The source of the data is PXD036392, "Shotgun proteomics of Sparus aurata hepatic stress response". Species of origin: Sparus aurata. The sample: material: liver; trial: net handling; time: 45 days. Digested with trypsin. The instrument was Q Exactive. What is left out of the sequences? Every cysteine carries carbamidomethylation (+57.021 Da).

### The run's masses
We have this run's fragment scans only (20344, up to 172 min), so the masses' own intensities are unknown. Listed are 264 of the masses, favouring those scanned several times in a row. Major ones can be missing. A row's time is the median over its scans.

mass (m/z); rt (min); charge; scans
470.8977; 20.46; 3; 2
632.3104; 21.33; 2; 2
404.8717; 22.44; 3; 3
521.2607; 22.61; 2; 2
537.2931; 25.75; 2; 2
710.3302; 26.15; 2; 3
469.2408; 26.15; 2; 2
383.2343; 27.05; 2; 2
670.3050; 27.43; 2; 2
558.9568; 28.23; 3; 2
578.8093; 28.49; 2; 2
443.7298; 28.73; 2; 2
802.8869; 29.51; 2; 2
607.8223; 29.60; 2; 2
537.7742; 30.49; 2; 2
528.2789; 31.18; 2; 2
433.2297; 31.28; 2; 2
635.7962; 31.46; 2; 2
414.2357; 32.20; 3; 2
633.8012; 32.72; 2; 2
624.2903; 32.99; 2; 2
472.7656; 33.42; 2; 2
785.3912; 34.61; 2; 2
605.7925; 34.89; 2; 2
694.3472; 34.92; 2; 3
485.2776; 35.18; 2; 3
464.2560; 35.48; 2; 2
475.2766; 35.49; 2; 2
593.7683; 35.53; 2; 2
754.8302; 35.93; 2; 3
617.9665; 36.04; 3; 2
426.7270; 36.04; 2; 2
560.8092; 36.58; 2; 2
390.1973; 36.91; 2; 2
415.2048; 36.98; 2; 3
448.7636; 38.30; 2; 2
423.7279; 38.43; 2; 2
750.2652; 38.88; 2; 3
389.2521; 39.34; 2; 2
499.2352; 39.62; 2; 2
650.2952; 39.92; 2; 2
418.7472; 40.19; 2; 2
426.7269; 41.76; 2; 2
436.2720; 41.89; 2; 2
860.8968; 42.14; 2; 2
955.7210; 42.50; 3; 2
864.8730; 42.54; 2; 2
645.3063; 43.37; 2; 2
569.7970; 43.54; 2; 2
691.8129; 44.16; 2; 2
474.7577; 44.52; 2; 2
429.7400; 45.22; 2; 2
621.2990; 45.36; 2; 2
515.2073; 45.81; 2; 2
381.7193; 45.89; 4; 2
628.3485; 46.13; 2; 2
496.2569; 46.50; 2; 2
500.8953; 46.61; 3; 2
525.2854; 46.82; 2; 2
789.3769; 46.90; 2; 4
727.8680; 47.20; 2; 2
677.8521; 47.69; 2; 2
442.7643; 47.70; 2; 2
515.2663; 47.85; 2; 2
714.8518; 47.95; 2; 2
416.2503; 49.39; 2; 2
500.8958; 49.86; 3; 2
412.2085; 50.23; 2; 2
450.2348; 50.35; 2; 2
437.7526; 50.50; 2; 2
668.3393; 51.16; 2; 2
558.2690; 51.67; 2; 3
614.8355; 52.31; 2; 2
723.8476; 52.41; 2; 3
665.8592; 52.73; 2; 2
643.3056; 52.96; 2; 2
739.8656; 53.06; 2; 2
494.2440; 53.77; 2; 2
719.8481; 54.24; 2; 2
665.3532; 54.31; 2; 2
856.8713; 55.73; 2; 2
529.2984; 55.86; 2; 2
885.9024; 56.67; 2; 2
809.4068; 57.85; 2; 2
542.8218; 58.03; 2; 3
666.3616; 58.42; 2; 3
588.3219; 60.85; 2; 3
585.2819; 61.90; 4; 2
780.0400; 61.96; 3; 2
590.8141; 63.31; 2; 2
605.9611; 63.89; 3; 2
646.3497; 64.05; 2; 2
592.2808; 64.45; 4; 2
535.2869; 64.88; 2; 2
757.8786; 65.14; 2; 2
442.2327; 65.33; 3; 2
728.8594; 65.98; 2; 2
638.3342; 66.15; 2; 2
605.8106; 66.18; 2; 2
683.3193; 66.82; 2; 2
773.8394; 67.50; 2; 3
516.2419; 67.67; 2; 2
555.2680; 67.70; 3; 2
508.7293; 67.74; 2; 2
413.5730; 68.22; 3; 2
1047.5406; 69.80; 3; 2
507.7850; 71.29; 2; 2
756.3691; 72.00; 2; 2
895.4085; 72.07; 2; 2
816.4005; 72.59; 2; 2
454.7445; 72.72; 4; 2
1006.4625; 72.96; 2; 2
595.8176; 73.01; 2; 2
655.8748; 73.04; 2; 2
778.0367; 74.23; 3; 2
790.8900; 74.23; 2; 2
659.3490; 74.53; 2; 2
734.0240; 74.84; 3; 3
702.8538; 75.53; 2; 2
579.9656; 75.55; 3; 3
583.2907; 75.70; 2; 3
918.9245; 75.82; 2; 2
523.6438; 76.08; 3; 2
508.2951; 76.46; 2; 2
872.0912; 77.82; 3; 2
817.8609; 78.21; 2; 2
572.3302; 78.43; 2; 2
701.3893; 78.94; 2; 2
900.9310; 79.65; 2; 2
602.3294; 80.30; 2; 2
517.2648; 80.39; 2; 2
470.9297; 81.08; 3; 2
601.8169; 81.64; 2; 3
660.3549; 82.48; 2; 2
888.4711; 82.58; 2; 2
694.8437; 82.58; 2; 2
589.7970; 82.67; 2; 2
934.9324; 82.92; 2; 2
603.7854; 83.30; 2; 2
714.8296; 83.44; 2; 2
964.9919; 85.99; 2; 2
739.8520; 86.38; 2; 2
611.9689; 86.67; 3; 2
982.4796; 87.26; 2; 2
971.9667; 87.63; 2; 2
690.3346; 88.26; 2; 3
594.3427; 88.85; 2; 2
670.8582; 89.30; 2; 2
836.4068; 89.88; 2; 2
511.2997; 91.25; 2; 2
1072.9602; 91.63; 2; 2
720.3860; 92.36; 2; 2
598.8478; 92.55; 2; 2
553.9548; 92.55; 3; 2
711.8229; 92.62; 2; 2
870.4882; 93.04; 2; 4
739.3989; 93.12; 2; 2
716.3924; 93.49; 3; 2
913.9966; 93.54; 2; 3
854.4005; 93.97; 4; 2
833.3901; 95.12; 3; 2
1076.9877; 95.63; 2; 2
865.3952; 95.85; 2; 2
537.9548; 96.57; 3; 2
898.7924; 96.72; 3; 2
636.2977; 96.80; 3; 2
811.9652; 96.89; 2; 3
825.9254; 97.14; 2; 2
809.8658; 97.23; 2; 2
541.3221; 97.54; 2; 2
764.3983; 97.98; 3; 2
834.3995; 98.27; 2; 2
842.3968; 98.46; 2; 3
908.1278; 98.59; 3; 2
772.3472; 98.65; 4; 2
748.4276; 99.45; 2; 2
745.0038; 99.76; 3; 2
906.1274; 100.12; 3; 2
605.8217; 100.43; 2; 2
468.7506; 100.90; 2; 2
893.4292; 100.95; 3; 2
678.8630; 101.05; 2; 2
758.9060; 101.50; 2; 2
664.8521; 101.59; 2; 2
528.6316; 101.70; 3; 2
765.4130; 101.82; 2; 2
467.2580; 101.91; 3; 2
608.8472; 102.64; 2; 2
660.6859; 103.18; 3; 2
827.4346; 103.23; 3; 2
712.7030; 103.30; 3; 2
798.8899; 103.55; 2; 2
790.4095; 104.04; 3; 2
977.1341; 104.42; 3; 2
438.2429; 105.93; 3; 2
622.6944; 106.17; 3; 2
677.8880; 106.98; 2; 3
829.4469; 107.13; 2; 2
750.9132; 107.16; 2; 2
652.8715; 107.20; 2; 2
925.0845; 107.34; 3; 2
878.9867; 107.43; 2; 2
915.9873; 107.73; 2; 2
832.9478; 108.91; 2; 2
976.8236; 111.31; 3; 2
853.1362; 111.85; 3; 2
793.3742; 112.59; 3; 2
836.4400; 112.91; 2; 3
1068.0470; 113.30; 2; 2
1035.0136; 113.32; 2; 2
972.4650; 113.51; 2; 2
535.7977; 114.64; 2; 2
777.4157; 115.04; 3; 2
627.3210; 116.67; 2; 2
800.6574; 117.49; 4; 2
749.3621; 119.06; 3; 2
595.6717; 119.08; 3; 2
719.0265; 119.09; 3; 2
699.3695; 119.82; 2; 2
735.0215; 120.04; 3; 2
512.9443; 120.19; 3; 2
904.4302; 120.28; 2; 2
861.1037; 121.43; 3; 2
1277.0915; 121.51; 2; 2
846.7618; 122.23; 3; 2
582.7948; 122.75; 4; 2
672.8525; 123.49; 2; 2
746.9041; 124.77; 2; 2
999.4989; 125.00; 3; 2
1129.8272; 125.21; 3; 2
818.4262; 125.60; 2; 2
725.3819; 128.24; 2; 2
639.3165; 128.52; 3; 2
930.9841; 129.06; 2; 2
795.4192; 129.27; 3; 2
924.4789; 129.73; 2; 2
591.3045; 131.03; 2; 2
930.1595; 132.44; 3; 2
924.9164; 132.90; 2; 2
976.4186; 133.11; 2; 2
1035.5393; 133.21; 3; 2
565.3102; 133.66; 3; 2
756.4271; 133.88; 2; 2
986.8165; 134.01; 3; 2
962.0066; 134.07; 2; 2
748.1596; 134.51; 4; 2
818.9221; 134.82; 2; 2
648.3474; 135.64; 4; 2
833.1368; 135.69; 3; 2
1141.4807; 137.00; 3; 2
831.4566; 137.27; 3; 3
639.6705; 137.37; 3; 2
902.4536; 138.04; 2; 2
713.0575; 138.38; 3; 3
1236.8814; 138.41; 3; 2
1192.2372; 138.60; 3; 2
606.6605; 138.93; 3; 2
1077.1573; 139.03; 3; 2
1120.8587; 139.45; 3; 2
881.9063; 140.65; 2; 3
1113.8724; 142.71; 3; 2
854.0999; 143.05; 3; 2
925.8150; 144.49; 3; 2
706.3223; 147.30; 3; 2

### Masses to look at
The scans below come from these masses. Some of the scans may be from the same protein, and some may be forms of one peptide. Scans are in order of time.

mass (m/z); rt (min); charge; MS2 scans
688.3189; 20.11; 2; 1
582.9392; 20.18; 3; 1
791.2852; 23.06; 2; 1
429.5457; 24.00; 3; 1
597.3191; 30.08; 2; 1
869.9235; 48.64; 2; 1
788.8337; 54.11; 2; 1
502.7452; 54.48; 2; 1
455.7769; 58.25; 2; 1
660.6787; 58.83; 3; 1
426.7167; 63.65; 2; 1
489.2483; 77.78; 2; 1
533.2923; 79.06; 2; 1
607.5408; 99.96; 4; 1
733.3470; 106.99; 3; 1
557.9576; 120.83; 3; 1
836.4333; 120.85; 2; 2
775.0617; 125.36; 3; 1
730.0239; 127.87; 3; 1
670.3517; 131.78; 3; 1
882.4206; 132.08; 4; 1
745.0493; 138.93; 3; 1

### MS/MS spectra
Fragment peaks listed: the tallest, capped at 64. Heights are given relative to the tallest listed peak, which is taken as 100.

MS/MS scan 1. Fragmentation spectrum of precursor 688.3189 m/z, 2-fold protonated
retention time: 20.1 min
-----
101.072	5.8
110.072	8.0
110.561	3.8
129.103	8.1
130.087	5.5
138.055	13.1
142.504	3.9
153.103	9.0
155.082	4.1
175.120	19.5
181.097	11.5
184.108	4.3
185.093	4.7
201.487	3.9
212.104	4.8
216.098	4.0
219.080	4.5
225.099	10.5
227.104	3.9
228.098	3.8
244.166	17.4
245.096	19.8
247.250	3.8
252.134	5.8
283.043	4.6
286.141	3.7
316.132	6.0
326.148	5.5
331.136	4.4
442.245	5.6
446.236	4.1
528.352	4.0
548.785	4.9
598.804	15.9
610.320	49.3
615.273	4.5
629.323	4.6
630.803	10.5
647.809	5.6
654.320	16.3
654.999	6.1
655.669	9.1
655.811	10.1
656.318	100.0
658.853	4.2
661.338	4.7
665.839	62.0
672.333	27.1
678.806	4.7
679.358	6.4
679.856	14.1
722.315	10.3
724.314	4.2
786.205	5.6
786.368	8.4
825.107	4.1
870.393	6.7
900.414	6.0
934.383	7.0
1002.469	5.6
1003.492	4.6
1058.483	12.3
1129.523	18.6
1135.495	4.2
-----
What each peak is: 175.12: y1 +R; 722.32: y6; 934.38: y8 +PD; 630.80: y11++ +AVR; 286.14: b3 +DAV; 442.25: b4 +R; 654.32: b6 +PD; 870.39: y8-CH4SO; 598.80: y11-CH4SO++; 656.32: precursor-CH4SO++
Matches:
1. DAVRPDSPM(+15.99)TDR (90%)

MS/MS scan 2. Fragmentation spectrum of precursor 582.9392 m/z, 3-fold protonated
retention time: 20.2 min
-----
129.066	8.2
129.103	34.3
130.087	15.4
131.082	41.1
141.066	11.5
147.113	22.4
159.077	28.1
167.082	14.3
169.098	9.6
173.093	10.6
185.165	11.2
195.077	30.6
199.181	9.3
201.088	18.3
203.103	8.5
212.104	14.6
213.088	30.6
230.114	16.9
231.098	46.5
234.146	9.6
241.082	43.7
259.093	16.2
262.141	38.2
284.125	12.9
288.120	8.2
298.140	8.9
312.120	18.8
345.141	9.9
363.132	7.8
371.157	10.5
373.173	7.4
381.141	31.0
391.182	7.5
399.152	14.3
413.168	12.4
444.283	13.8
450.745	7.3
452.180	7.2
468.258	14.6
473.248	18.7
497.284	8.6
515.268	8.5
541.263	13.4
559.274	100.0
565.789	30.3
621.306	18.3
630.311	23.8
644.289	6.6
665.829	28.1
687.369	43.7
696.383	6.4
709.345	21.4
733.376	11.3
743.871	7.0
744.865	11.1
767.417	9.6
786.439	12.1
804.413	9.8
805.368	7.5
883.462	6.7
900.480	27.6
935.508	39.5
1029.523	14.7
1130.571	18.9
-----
What each peak is: 147.11: y1 +K; 262.14: y2 +D; 391.18: y3 +E; 559.27: y5 +PA; 687.37: y6 +K; 786.44: y7 +V; 900.48: y8 +N; 450.75: y8++; 1029.52: y9 +E; 515.27: y9++; 1130.57: y10 +T; 565.79: y10++; 630.31: y11++ +E; 665.83: y12++ +A; 709.35: y13++ +S; 744.87: y14++ +A; 259.09: b2 +EE; 129.10: y1-H2O; 130.09: y1-NH3; 373.17: y3-H2O; 541.26: y5-H2O; 883.46: y8-NH3; 621.31: y11-H2O++; 241.08: b2-H2O; 312.12: b3-H2O; 399.15: b4-H2O; 231.10: a2; 131.08: int(AS-CO); 141.07: int(AS-H2O); 159.08: int(AS); 169.10: int(PA); 173.09: int(EA-CO); 201.09: int(EA); 212.10: int(ASA-H2O); 230.11: int(ASA); 288.12: int(EAS); 298.14: int(PAE); 345.14: int(TEN); 413.17: int(PAED)
Matches:
1. EEASAETENVKPAEDK (99%)

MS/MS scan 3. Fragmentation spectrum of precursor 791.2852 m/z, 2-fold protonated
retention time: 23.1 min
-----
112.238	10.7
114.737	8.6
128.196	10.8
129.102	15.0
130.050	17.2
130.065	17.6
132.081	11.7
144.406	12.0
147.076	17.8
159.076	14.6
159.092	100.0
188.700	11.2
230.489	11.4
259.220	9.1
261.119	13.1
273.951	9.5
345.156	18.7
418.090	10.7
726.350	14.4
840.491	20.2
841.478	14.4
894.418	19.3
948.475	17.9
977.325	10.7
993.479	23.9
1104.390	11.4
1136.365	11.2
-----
What each peak is: 147.08: y1 +Q; 261.12: y2 +N; 1136.37: y9; 159.08: b2 +TG; 345.16: b3 +W; 1104.39: b9; 130.05: y1-NH3; 159.09: imm. W
Matches:
1. TGWTCCHSNGCNQ (95%)

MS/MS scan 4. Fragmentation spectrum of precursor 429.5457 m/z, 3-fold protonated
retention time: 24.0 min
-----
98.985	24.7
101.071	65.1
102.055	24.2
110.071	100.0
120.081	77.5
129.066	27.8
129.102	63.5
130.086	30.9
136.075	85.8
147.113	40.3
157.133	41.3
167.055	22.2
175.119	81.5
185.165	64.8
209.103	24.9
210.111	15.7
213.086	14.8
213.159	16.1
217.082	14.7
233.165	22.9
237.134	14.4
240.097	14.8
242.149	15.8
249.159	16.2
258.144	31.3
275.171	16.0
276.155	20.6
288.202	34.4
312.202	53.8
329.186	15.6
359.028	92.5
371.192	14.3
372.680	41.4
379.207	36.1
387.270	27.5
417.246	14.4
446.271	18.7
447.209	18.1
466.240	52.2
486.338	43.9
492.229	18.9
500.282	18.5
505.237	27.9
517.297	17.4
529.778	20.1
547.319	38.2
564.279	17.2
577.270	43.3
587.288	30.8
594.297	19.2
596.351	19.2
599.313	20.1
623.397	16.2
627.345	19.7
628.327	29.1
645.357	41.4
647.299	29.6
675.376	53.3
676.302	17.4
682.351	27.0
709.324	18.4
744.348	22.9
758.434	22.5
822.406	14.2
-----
What each peak is: 175.12: y1 +R; 379.21: y3 +GF; 466.24: y4 +S; 594.30: y5 +Q; 709.32: y6 +D; 822.41: y7 +L; 577.27: y5-NH3; 240.10: b2-NH3; 447.21: b4-H2O; 676.30: b6-NH3; 101.07: a1; 110.07: imm. H; 120.08: imm. F
Matches:
1. QQAHLDQSGFR (99%)

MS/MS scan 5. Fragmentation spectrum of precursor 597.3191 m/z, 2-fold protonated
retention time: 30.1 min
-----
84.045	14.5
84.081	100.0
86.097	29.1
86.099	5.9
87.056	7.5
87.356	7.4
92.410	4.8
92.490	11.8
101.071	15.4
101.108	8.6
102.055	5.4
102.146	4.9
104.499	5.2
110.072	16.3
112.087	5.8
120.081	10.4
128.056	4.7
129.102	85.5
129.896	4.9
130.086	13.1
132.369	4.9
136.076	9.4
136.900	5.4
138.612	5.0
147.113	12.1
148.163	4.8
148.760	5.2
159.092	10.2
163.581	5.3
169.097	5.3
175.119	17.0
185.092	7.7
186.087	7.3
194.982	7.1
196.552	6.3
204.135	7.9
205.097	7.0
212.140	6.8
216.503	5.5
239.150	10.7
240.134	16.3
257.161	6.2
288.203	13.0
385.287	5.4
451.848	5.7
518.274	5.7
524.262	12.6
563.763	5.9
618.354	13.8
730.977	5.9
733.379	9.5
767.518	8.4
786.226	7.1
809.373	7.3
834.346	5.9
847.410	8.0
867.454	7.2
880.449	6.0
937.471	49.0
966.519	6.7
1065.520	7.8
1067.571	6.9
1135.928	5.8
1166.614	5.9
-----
What each peak is: 175.12: y1 +R; 618.35: y6; 733.38: y7 +D; 880.45: y8 +F; 937.47: y9 +G; 1065.52: y10 +Q; 257.16: b2 +KQ; 524.26: y10-H2O++; 239.15: b2-H2O; 240.13: b2-NH3; 101.11: a1; 84.05: imm. Q-NH3; 84.08: imm. K-NH3; 86.10: imm. L/I; 101.07: imm. Q; 112.09: imm. R-NH3; 120.08: imm. F
Matches:
1. KQGFDSLATAR (99%)

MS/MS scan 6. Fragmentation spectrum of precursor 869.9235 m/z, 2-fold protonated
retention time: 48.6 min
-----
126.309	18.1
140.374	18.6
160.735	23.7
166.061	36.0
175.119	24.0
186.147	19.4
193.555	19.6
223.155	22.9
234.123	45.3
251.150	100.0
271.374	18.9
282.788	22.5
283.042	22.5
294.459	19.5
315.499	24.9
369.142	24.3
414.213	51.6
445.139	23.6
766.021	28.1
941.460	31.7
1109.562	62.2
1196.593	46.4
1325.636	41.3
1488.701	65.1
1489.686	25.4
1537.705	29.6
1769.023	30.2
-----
What each peak is: 175.12: y1 +R; 941.46: y8; 1109.56: y10 +PA; 1196.59: y11 +S; 1325.64: y12 +E; 1488.70: y13 +Y; 251.15: b2 +LH; 414.21: b3 +Y; 223.16: a2
Matches:
1. LHYESPAPTPDQIDR (90%)

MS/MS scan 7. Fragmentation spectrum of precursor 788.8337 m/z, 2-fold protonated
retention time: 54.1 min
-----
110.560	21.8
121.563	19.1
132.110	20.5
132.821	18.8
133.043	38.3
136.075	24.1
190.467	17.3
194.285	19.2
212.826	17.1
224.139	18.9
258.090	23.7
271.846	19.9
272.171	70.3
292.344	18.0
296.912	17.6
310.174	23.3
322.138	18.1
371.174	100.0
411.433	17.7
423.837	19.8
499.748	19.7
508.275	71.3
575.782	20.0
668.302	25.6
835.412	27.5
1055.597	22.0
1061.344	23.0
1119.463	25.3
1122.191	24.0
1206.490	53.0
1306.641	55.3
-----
What each peak is: 310.17: y2 +YK; 508.28: y4 +PT; 668.30: y5 +C; 1119.46: y9; 1206.49: y10 +S; 258.09: b2 +CP; 371.17: b3 +L; 133.04: a1; 136.08: imm. Y
Matches:
1. CPLSGACYCPTYK (99%)

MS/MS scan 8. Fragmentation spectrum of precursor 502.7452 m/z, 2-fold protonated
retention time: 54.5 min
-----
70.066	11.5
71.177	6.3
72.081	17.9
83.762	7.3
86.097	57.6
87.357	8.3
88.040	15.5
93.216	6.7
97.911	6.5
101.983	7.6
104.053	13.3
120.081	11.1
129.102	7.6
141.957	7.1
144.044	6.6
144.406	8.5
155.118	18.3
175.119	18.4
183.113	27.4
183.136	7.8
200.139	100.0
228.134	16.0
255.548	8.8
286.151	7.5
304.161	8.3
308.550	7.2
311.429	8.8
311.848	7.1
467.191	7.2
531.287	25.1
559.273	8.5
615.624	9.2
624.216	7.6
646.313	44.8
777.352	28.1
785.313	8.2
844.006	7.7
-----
What each peak is: 175.12: y1 +R; 304.16: y2 +E; 531.29: y5 +GGL; 646.31: y6 +D; 777.35: y7 +M; 228.13: b2 +NL; 286.15: y2-H2O; 200.14: a2; 86.10: imm. L/I; 88.04: imm. D; 104.05: imm. M
Matches:
1. NLMDGGLER (99%)

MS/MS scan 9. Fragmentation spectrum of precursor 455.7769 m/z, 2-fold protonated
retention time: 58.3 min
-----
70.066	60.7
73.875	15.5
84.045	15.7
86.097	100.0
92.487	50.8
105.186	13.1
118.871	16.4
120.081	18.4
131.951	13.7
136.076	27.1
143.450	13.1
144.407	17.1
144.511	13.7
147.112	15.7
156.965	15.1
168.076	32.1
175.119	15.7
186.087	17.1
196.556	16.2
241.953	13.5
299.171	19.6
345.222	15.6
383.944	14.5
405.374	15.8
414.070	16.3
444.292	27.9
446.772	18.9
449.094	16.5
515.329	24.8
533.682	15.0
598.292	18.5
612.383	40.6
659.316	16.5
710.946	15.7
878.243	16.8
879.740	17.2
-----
What each peak is: 175.12: y1 +R; 345.22: y3 +GL; 444.29: y4 +V; 515.33: y5 +A; 612.38: y6 +P; 186.09: b2 +QG; 299.17: b3 +L; 168.08: b2-H2O; 446.77: precursor-H2O++; 70.07: imm. P; 84.05: imm. Q-NH3; 86.10: imm. L/I
Matches:
1. QGLPAVGLR (99%)

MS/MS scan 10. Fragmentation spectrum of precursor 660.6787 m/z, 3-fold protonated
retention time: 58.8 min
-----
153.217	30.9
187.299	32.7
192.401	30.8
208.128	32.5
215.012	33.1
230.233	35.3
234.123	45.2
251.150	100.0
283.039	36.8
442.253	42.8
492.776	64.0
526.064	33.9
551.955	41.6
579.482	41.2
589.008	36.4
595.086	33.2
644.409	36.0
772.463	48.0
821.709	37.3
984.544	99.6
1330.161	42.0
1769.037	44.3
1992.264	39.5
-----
What each peak is: 644.41: y5; 772.46: y6 +Q; 984.54: y8 +PD; 492.78: y8++; 251.15: b2 +LH
Matches:
1. LHYESPAPTPDQIDRLK (90%)

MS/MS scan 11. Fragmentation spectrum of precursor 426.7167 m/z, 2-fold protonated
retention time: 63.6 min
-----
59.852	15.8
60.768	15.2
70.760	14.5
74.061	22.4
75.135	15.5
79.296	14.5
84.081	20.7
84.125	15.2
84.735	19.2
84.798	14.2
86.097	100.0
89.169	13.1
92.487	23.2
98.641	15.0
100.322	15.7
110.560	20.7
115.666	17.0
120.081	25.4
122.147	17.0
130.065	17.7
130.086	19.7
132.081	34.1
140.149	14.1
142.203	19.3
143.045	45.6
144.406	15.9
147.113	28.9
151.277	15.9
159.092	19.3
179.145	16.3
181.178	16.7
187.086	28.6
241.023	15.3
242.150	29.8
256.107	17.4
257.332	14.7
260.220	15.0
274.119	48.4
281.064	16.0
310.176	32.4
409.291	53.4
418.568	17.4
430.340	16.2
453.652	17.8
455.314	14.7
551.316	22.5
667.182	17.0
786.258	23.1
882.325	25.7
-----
What each peak is: none made
Matches: unknown

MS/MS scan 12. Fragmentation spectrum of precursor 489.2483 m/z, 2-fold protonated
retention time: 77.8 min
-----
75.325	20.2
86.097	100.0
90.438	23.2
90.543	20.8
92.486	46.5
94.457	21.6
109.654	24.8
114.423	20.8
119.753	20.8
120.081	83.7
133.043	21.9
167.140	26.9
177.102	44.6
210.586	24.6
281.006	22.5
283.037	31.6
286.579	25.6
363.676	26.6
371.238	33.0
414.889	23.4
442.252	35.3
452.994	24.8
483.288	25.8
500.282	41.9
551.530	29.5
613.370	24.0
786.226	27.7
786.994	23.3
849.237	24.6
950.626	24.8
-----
What each peak is: 371.24: y3 +VPR; 500.28: y4 +E; 613.37: y5 +I; 177.10: a2; 86.10: imm. L/I; 120.08: imm. F; 133.04: imm. C(cam)
Matches:
1. GFCIEVPR (90%)

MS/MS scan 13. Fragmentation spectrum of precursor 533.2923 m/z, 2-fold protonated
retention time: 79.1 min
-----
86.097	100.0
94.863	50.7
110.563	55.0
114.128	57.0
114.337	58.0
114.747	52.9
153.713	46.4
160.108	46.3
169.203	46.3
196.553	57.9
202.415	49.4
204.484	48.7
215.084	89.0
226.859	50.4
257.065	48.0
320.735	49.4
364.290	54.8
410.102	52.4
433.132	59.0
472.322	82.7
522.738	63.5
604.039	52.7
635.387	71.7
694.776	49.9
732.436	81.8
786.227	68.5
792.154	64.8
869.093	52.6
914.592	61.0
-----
What each peak is: 472.32: y4; 635.39: y5 +Y; 732.44: y6 +P; 215.08: b2-H2O; 86.10: imm. L/I
Matches:
1. MTTPYALIR (90%)

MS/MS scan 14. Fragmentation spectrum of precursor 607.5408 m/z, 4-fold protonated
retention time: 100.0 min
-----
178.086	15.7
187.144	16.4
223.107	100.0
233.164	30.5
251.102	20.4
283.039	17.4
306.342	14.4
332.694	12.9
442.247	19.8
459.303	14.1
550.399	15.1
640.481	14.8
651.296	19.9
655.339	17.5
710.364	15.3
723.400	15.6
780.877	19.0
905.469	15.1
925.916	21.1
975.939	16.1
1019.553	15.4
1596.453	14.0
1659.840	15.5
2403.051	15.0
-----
What each peak is: 710.36: y6; 780.88: y13++; 975.94: y16++ +TCE; 251.10: b2 +SY; 223.11: a2
Matches:
1. SYILTCEHDVLRDDGLMYAR (60%)
2. other (40%)

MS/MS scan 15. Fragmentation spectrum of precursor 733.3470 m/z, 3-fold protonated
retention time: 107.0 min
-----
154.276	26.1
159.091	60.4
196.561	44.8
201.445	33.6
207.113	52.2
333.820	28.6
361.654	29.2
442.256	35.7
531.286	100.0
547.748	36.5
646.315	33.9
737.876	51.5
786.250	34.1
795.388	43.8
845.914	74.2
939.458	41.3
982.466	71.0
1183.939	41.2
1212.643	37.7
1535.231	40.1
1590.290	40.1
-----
What each peak is: 531.29: y5; 646.32: y6 +D; 737.88: y13++; 795.39: y14++ +D; 845.91: y15++ +T; 982.47: y17++ +SW; 207.11: a2; 159.09: imm. W
Matches:
1. FSSWTDLSNRNLMDGGLER (90%)

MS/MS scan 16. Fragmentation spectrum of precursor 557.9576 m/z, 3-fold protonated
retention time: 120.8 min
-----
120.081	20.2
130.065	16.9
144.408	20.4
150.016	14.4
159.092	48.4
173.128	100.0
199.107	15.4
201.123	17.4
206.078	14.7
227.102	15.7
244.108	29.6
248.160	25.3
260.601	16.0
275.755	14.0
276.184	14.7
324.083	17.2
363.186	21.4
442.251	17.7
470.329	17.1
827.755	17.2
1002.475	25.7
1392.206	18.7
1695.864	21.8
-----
What each peak is: 248.16: y2 +TK; 363.19: y3 +D; 1002.48: y9; 201.12: b2 +SI; 173.13: a2; 199.11: int(PE-CO); 227.10: int(PE); 244.11: int(GW); 159.09: imm. W
Matches:
1. SIIGWLPENDAIDTK (90%)

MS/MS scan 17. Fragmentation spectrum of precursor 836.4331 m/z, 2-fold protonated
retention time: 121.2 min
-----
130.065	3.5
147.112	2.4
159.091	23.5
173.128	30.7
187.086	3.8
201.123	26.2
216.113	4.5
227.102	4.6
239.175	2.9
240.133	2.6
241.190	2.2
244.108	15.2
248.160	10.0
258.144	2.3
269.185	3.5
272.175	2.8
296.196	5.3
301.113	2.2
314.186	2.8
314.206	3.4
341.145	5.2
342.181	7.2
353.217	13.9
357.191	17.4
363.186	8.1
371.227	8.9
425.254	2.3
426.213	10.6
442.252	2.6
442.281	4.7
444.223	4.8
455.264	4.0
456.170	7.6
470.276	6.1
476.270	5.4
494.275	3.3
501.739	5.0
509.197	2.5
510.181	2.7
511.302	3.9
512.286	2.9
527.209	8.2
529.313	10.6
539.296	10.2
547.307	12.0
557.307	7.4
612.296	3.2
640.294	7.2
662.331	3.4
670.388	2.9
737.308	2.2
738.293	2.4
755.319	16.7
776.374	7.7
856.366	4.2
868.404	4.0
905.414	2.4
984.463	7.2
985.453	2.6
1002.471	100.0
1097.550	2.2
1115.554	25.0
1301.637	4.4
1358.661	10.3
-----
The same neutral mass as scan 16, in a different charge state and at about the same time. Shared peaks include scan 16's b2, y2, y3 and y9.
What each peak is: 147.11: y1 +K; 248.16: y2 +T; 363.19: y3 +D; 476.27: y4 +I; 547.31: y5 +A; 662.33: y6 +D; 776.37: y7 +N; 905.41: y8 +E; 1002.47: y9 +P; 501.74: y9++; 1115.55: y10 +L; 1301.64: y11 +W; 1358.66: y12 +G; 201.12: b2 +SI; 314.21: b3 +I; 371.23: b4 +G; 557.31: b5 +W; 670.39: b6 +L; 984.46: y9-H2O; 985.45: y9-NH3; 1097.55: y10-H2O; 296.20: b3-H2O; 353.22: b4-H2O; 539.30: b5-H2O; 173.13: a2; 529.31: a5; 216.11: int(GW-CO); 227.10: int(PE); 244.11: int(GW); 301.11: int(NDA); 341.15: int(PEN); 357.19: int(IGW); 456.17: int(PEND); 470.28: int(IIGW); 527.21: int(PENDA); 640.29: int(PENDAI); 159.09: imm. W
Matches:
1. SIIGWLPENDAIDTK (99%)

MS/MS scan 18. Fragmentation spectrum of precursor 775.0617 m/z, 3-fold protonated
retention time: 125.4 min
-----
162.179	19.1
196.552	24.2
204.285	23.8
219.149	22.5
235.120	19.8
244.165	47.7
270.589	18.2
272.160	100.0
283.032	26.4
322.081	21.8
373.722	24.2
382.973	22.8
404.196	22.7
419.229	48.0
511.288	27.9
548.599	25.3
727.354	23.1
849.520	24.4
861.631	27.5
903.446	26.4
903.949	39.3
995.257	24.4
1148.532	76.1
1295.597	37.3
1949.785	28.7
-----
What each peak is: 244.17: y2 +PK; 404.20: y3 +C; 1148.53: y9; 1295.60: y10 +F; 903.45: y16++; 272.16: b3 +TGI; 419.23: b4 +F; 235.12: int(PH); 511.29: int(PTGLAA); 903.95: y16++ isotope
Matches:
1. TGIFVPTGLAAFPHELMHCPK (90%)

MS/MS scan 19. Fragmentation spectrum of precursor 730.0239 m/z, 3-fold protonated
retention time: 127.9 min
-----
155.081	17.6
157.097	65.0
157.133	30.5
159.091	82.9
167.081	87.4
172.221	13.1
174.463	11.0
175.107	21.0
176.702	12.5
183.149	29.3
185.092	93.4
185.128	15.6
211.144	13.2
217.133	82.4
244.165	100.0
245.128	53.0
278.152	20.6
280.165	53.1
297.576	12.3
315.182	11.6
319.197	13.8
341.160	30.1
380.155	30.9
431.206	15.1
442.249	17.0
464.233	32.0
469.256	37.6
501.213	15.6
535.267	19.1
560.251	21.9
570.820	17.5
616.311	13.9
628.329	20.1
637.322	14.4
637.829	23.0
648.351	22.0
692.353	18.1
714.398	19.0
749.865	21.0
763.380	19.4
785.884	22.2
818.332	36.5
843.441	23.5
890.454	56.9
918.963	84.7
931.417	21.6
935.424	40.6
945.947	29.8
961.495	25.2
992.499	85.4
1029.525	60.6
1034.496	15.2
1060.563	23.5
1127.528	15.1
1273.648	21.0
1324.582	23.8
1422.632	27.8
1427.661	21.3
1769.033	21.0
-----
What each peak is: 278.15: y2 +MK; 464.23: y3 +W; 535.27: y4 +A; 648.35: y5 +I; 763.38: y6 +D; 935.42: y8 +GD; 1034.50: y9 +V; 1422.63: y12 +VEC; 945.95: y16++; 185.09: b2 +PS; 167.08: b2-H2O; 280.17: b3-H2O; 157.10: a2; 341.16: int(PGW); 469.26: int(PGWK); 159.09: imm. W
Matches:
1. PSLPGWKVECVGDDIAWMK (99%)

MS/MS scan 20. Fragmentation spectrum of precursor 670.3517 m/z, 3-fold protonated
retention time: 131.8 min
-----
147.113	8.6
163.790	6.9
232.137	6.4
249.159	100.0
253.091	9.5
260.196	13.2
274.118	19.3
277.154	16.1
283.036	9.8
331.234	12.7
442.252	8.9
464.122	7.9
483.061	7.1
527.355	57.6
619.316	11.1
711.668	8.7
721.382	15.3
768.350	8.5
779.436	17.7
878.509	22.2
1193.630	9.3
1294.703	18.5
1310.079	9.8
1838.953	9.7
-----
What each peak is: 147.11: y1 +K; 260.20: y2 +L; 331.23: y3 +A; 527.36: y5 +PV; 779.44: y7 +HD; 878.51: y8 +V; 1294.70: y12; 721.38: y13++ +F; 277.15: b2 +YL; 249.16: a2; 253.09: int(HD)
Matches:
1. YLGSFFTDSLVHDPVALK (99%)

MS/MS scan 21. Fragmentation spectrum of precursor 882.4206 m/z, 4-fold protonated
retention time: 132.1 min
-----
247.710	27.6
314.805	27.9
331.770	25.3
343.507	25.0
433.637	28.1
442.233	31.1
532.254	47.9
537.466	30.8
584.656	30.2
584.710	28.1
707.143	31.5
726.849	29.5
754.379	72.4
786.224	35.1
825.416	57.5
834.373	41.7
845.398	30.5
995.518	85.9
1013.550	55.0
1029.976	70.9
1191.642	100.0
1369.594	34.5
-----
What each peak is: 754.38: y6; 825.42: y7 +A; 995.52: y9 +GL; 1191.64: y11 +PV; 834.37: b7
Matches:
1. ESGYFHIQATKPDTAGCGVNDSPVGLAAYIMEK (60%)
2. other (40%)

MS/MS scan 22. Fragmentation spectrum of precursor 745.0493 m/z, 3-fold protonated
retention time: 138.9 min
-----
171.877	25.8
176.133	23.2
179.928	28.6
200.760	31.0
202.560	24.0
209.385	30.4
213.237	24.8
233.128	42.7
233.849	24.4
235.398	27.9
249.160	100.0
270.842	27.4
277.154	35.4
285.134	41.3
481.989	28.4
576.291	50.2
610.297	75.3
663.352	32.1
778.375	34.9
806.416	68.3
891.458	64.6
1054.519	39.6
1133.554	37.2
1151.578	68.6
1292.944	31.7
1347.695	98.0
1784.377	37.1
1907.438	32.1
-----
What each peak is: 663.35: y6; 778.38: y7 +D; 891.46: y8 +L; 1054.52: y9 +Y; 1151.58: y10 +P; 576.29: y10++; 1347.70: y12 +PV; 277.15: b2 +LY; 1133.55: y10-H2O; 249.16: a2; 285.13: int(HF); 610.30: int(PEVHF)
Matches:
1. LYPEVHFPVPYLDCLATAK (90%)

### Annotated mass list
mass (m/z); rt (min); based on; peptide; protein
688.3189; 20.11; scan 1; DAVRPDSPM(+15.99)TDR; TTC38
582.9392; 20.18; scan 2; EEASAETENVKPAEDK; cnp
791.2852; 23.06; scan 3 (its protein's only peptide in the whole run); TGWTCCHSNGCNQ; Uncharacterized protein (A0A671WIW3) (rests on one peptide)
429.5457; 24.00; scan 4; QQAHLDQSGFR; XRN2
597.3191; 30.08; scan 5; KQGFDSLATAR; Epoxide hydrolase 1 (A0A671YVR0)
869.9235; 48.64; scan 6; LHYESPAPTPDQIDR; TYMP
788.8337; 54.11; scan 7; CPLSGACYCPTYK; COPA
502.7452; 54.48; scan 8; NLMDGGLER; Epoxide hydrolase 1 (A0A671YVR0)
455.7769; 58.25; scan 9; QGLPAVGLR; COPA
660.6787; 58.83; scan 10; LHYESPAPTPDQIDRLK; TYMP
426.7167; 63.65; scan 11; no label; -
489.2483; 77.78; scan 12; GFCIEVPR; long-chain-fatty-acid--CoA ligase (A0A671XXF9)
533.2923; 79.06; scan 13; MTTPYALIR; long-chain-fatty-acid--CoA ligase (A0A671XXF9)
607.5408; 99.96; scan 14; SYILTCEHDVLRDDGLMYAR (uncertain); nceh1a, if the peptide is right
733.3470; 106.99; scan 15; FSSWTDLSNRNLMDGGLER; Epoxide hydrolase 1 (A0A671YVR0)
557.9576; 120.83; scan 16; SIIGWLPENDAIDTK; phosphoenolpyruvate carboxykinase (GTP) (A0A671VLK4)
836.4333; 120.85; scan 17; SIIGWLPENDAIDTK; phosphoenolpyruvate carboxykinase (GTP) (A0A671VLK4)
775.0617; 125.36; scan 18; TGIFVPTGLAAFPHELMHCPK; Epoxide hydrolase 1 (A0A671YVR0)
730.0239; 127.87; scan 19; PSLPGWKVECVGDDIAWMK; phosphoenolpyruvate carboxykinase (GTP) (A0A671VLK4)
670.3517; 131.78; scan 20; YLGSFFTDSLVHDPVALK; ACMSD
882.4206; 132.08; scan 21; ESGYFHIQATKPDTAGCGVNDSPVGLAAYIMEK (uncertain); Epoxide hydrolase 1 (A0A671YVR0), if the peptide is right
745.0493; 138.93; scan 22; LYPEVHFPVPYLDCLATAK; nceh1a

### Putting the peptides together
- Scans 5, 8, 15 and 18: 4 peptides of Epoxide hydrolase 1 (LOC115596303, A0A671YVR0). These scans cover residues 343-353, 477-495 and 538-558 of its 602 residues. Scan 21 may belong here too.
- Scans 6 and 10: 2 peptides of Thymidine phosphorylase (TYMP, A0A671W724). These scans cover residues 441-457 of its 483 residues.
- Scans 7 and 9: 2 peptides of Coatomer subunit alpha (COPA, A0A671W9R9). These scans cover residues 992-1000 and 1183-1195 of its 1222 residues.
- Scans 12 and 13: 2 peptides of long-chain-fatty-acid--CoA ligase (LOC115579707, A0A671XXF9). These scans cover residues 392-400 and 414-421 of its 621 residues.
- Scans 16, 17 and 19: 2 peptides of phosphoenolpyruvate carboxykinase (GTP) (LOC115570473, A0A671VLK4). These scans cover residues 311-329 and 558-572 of its 627 residues.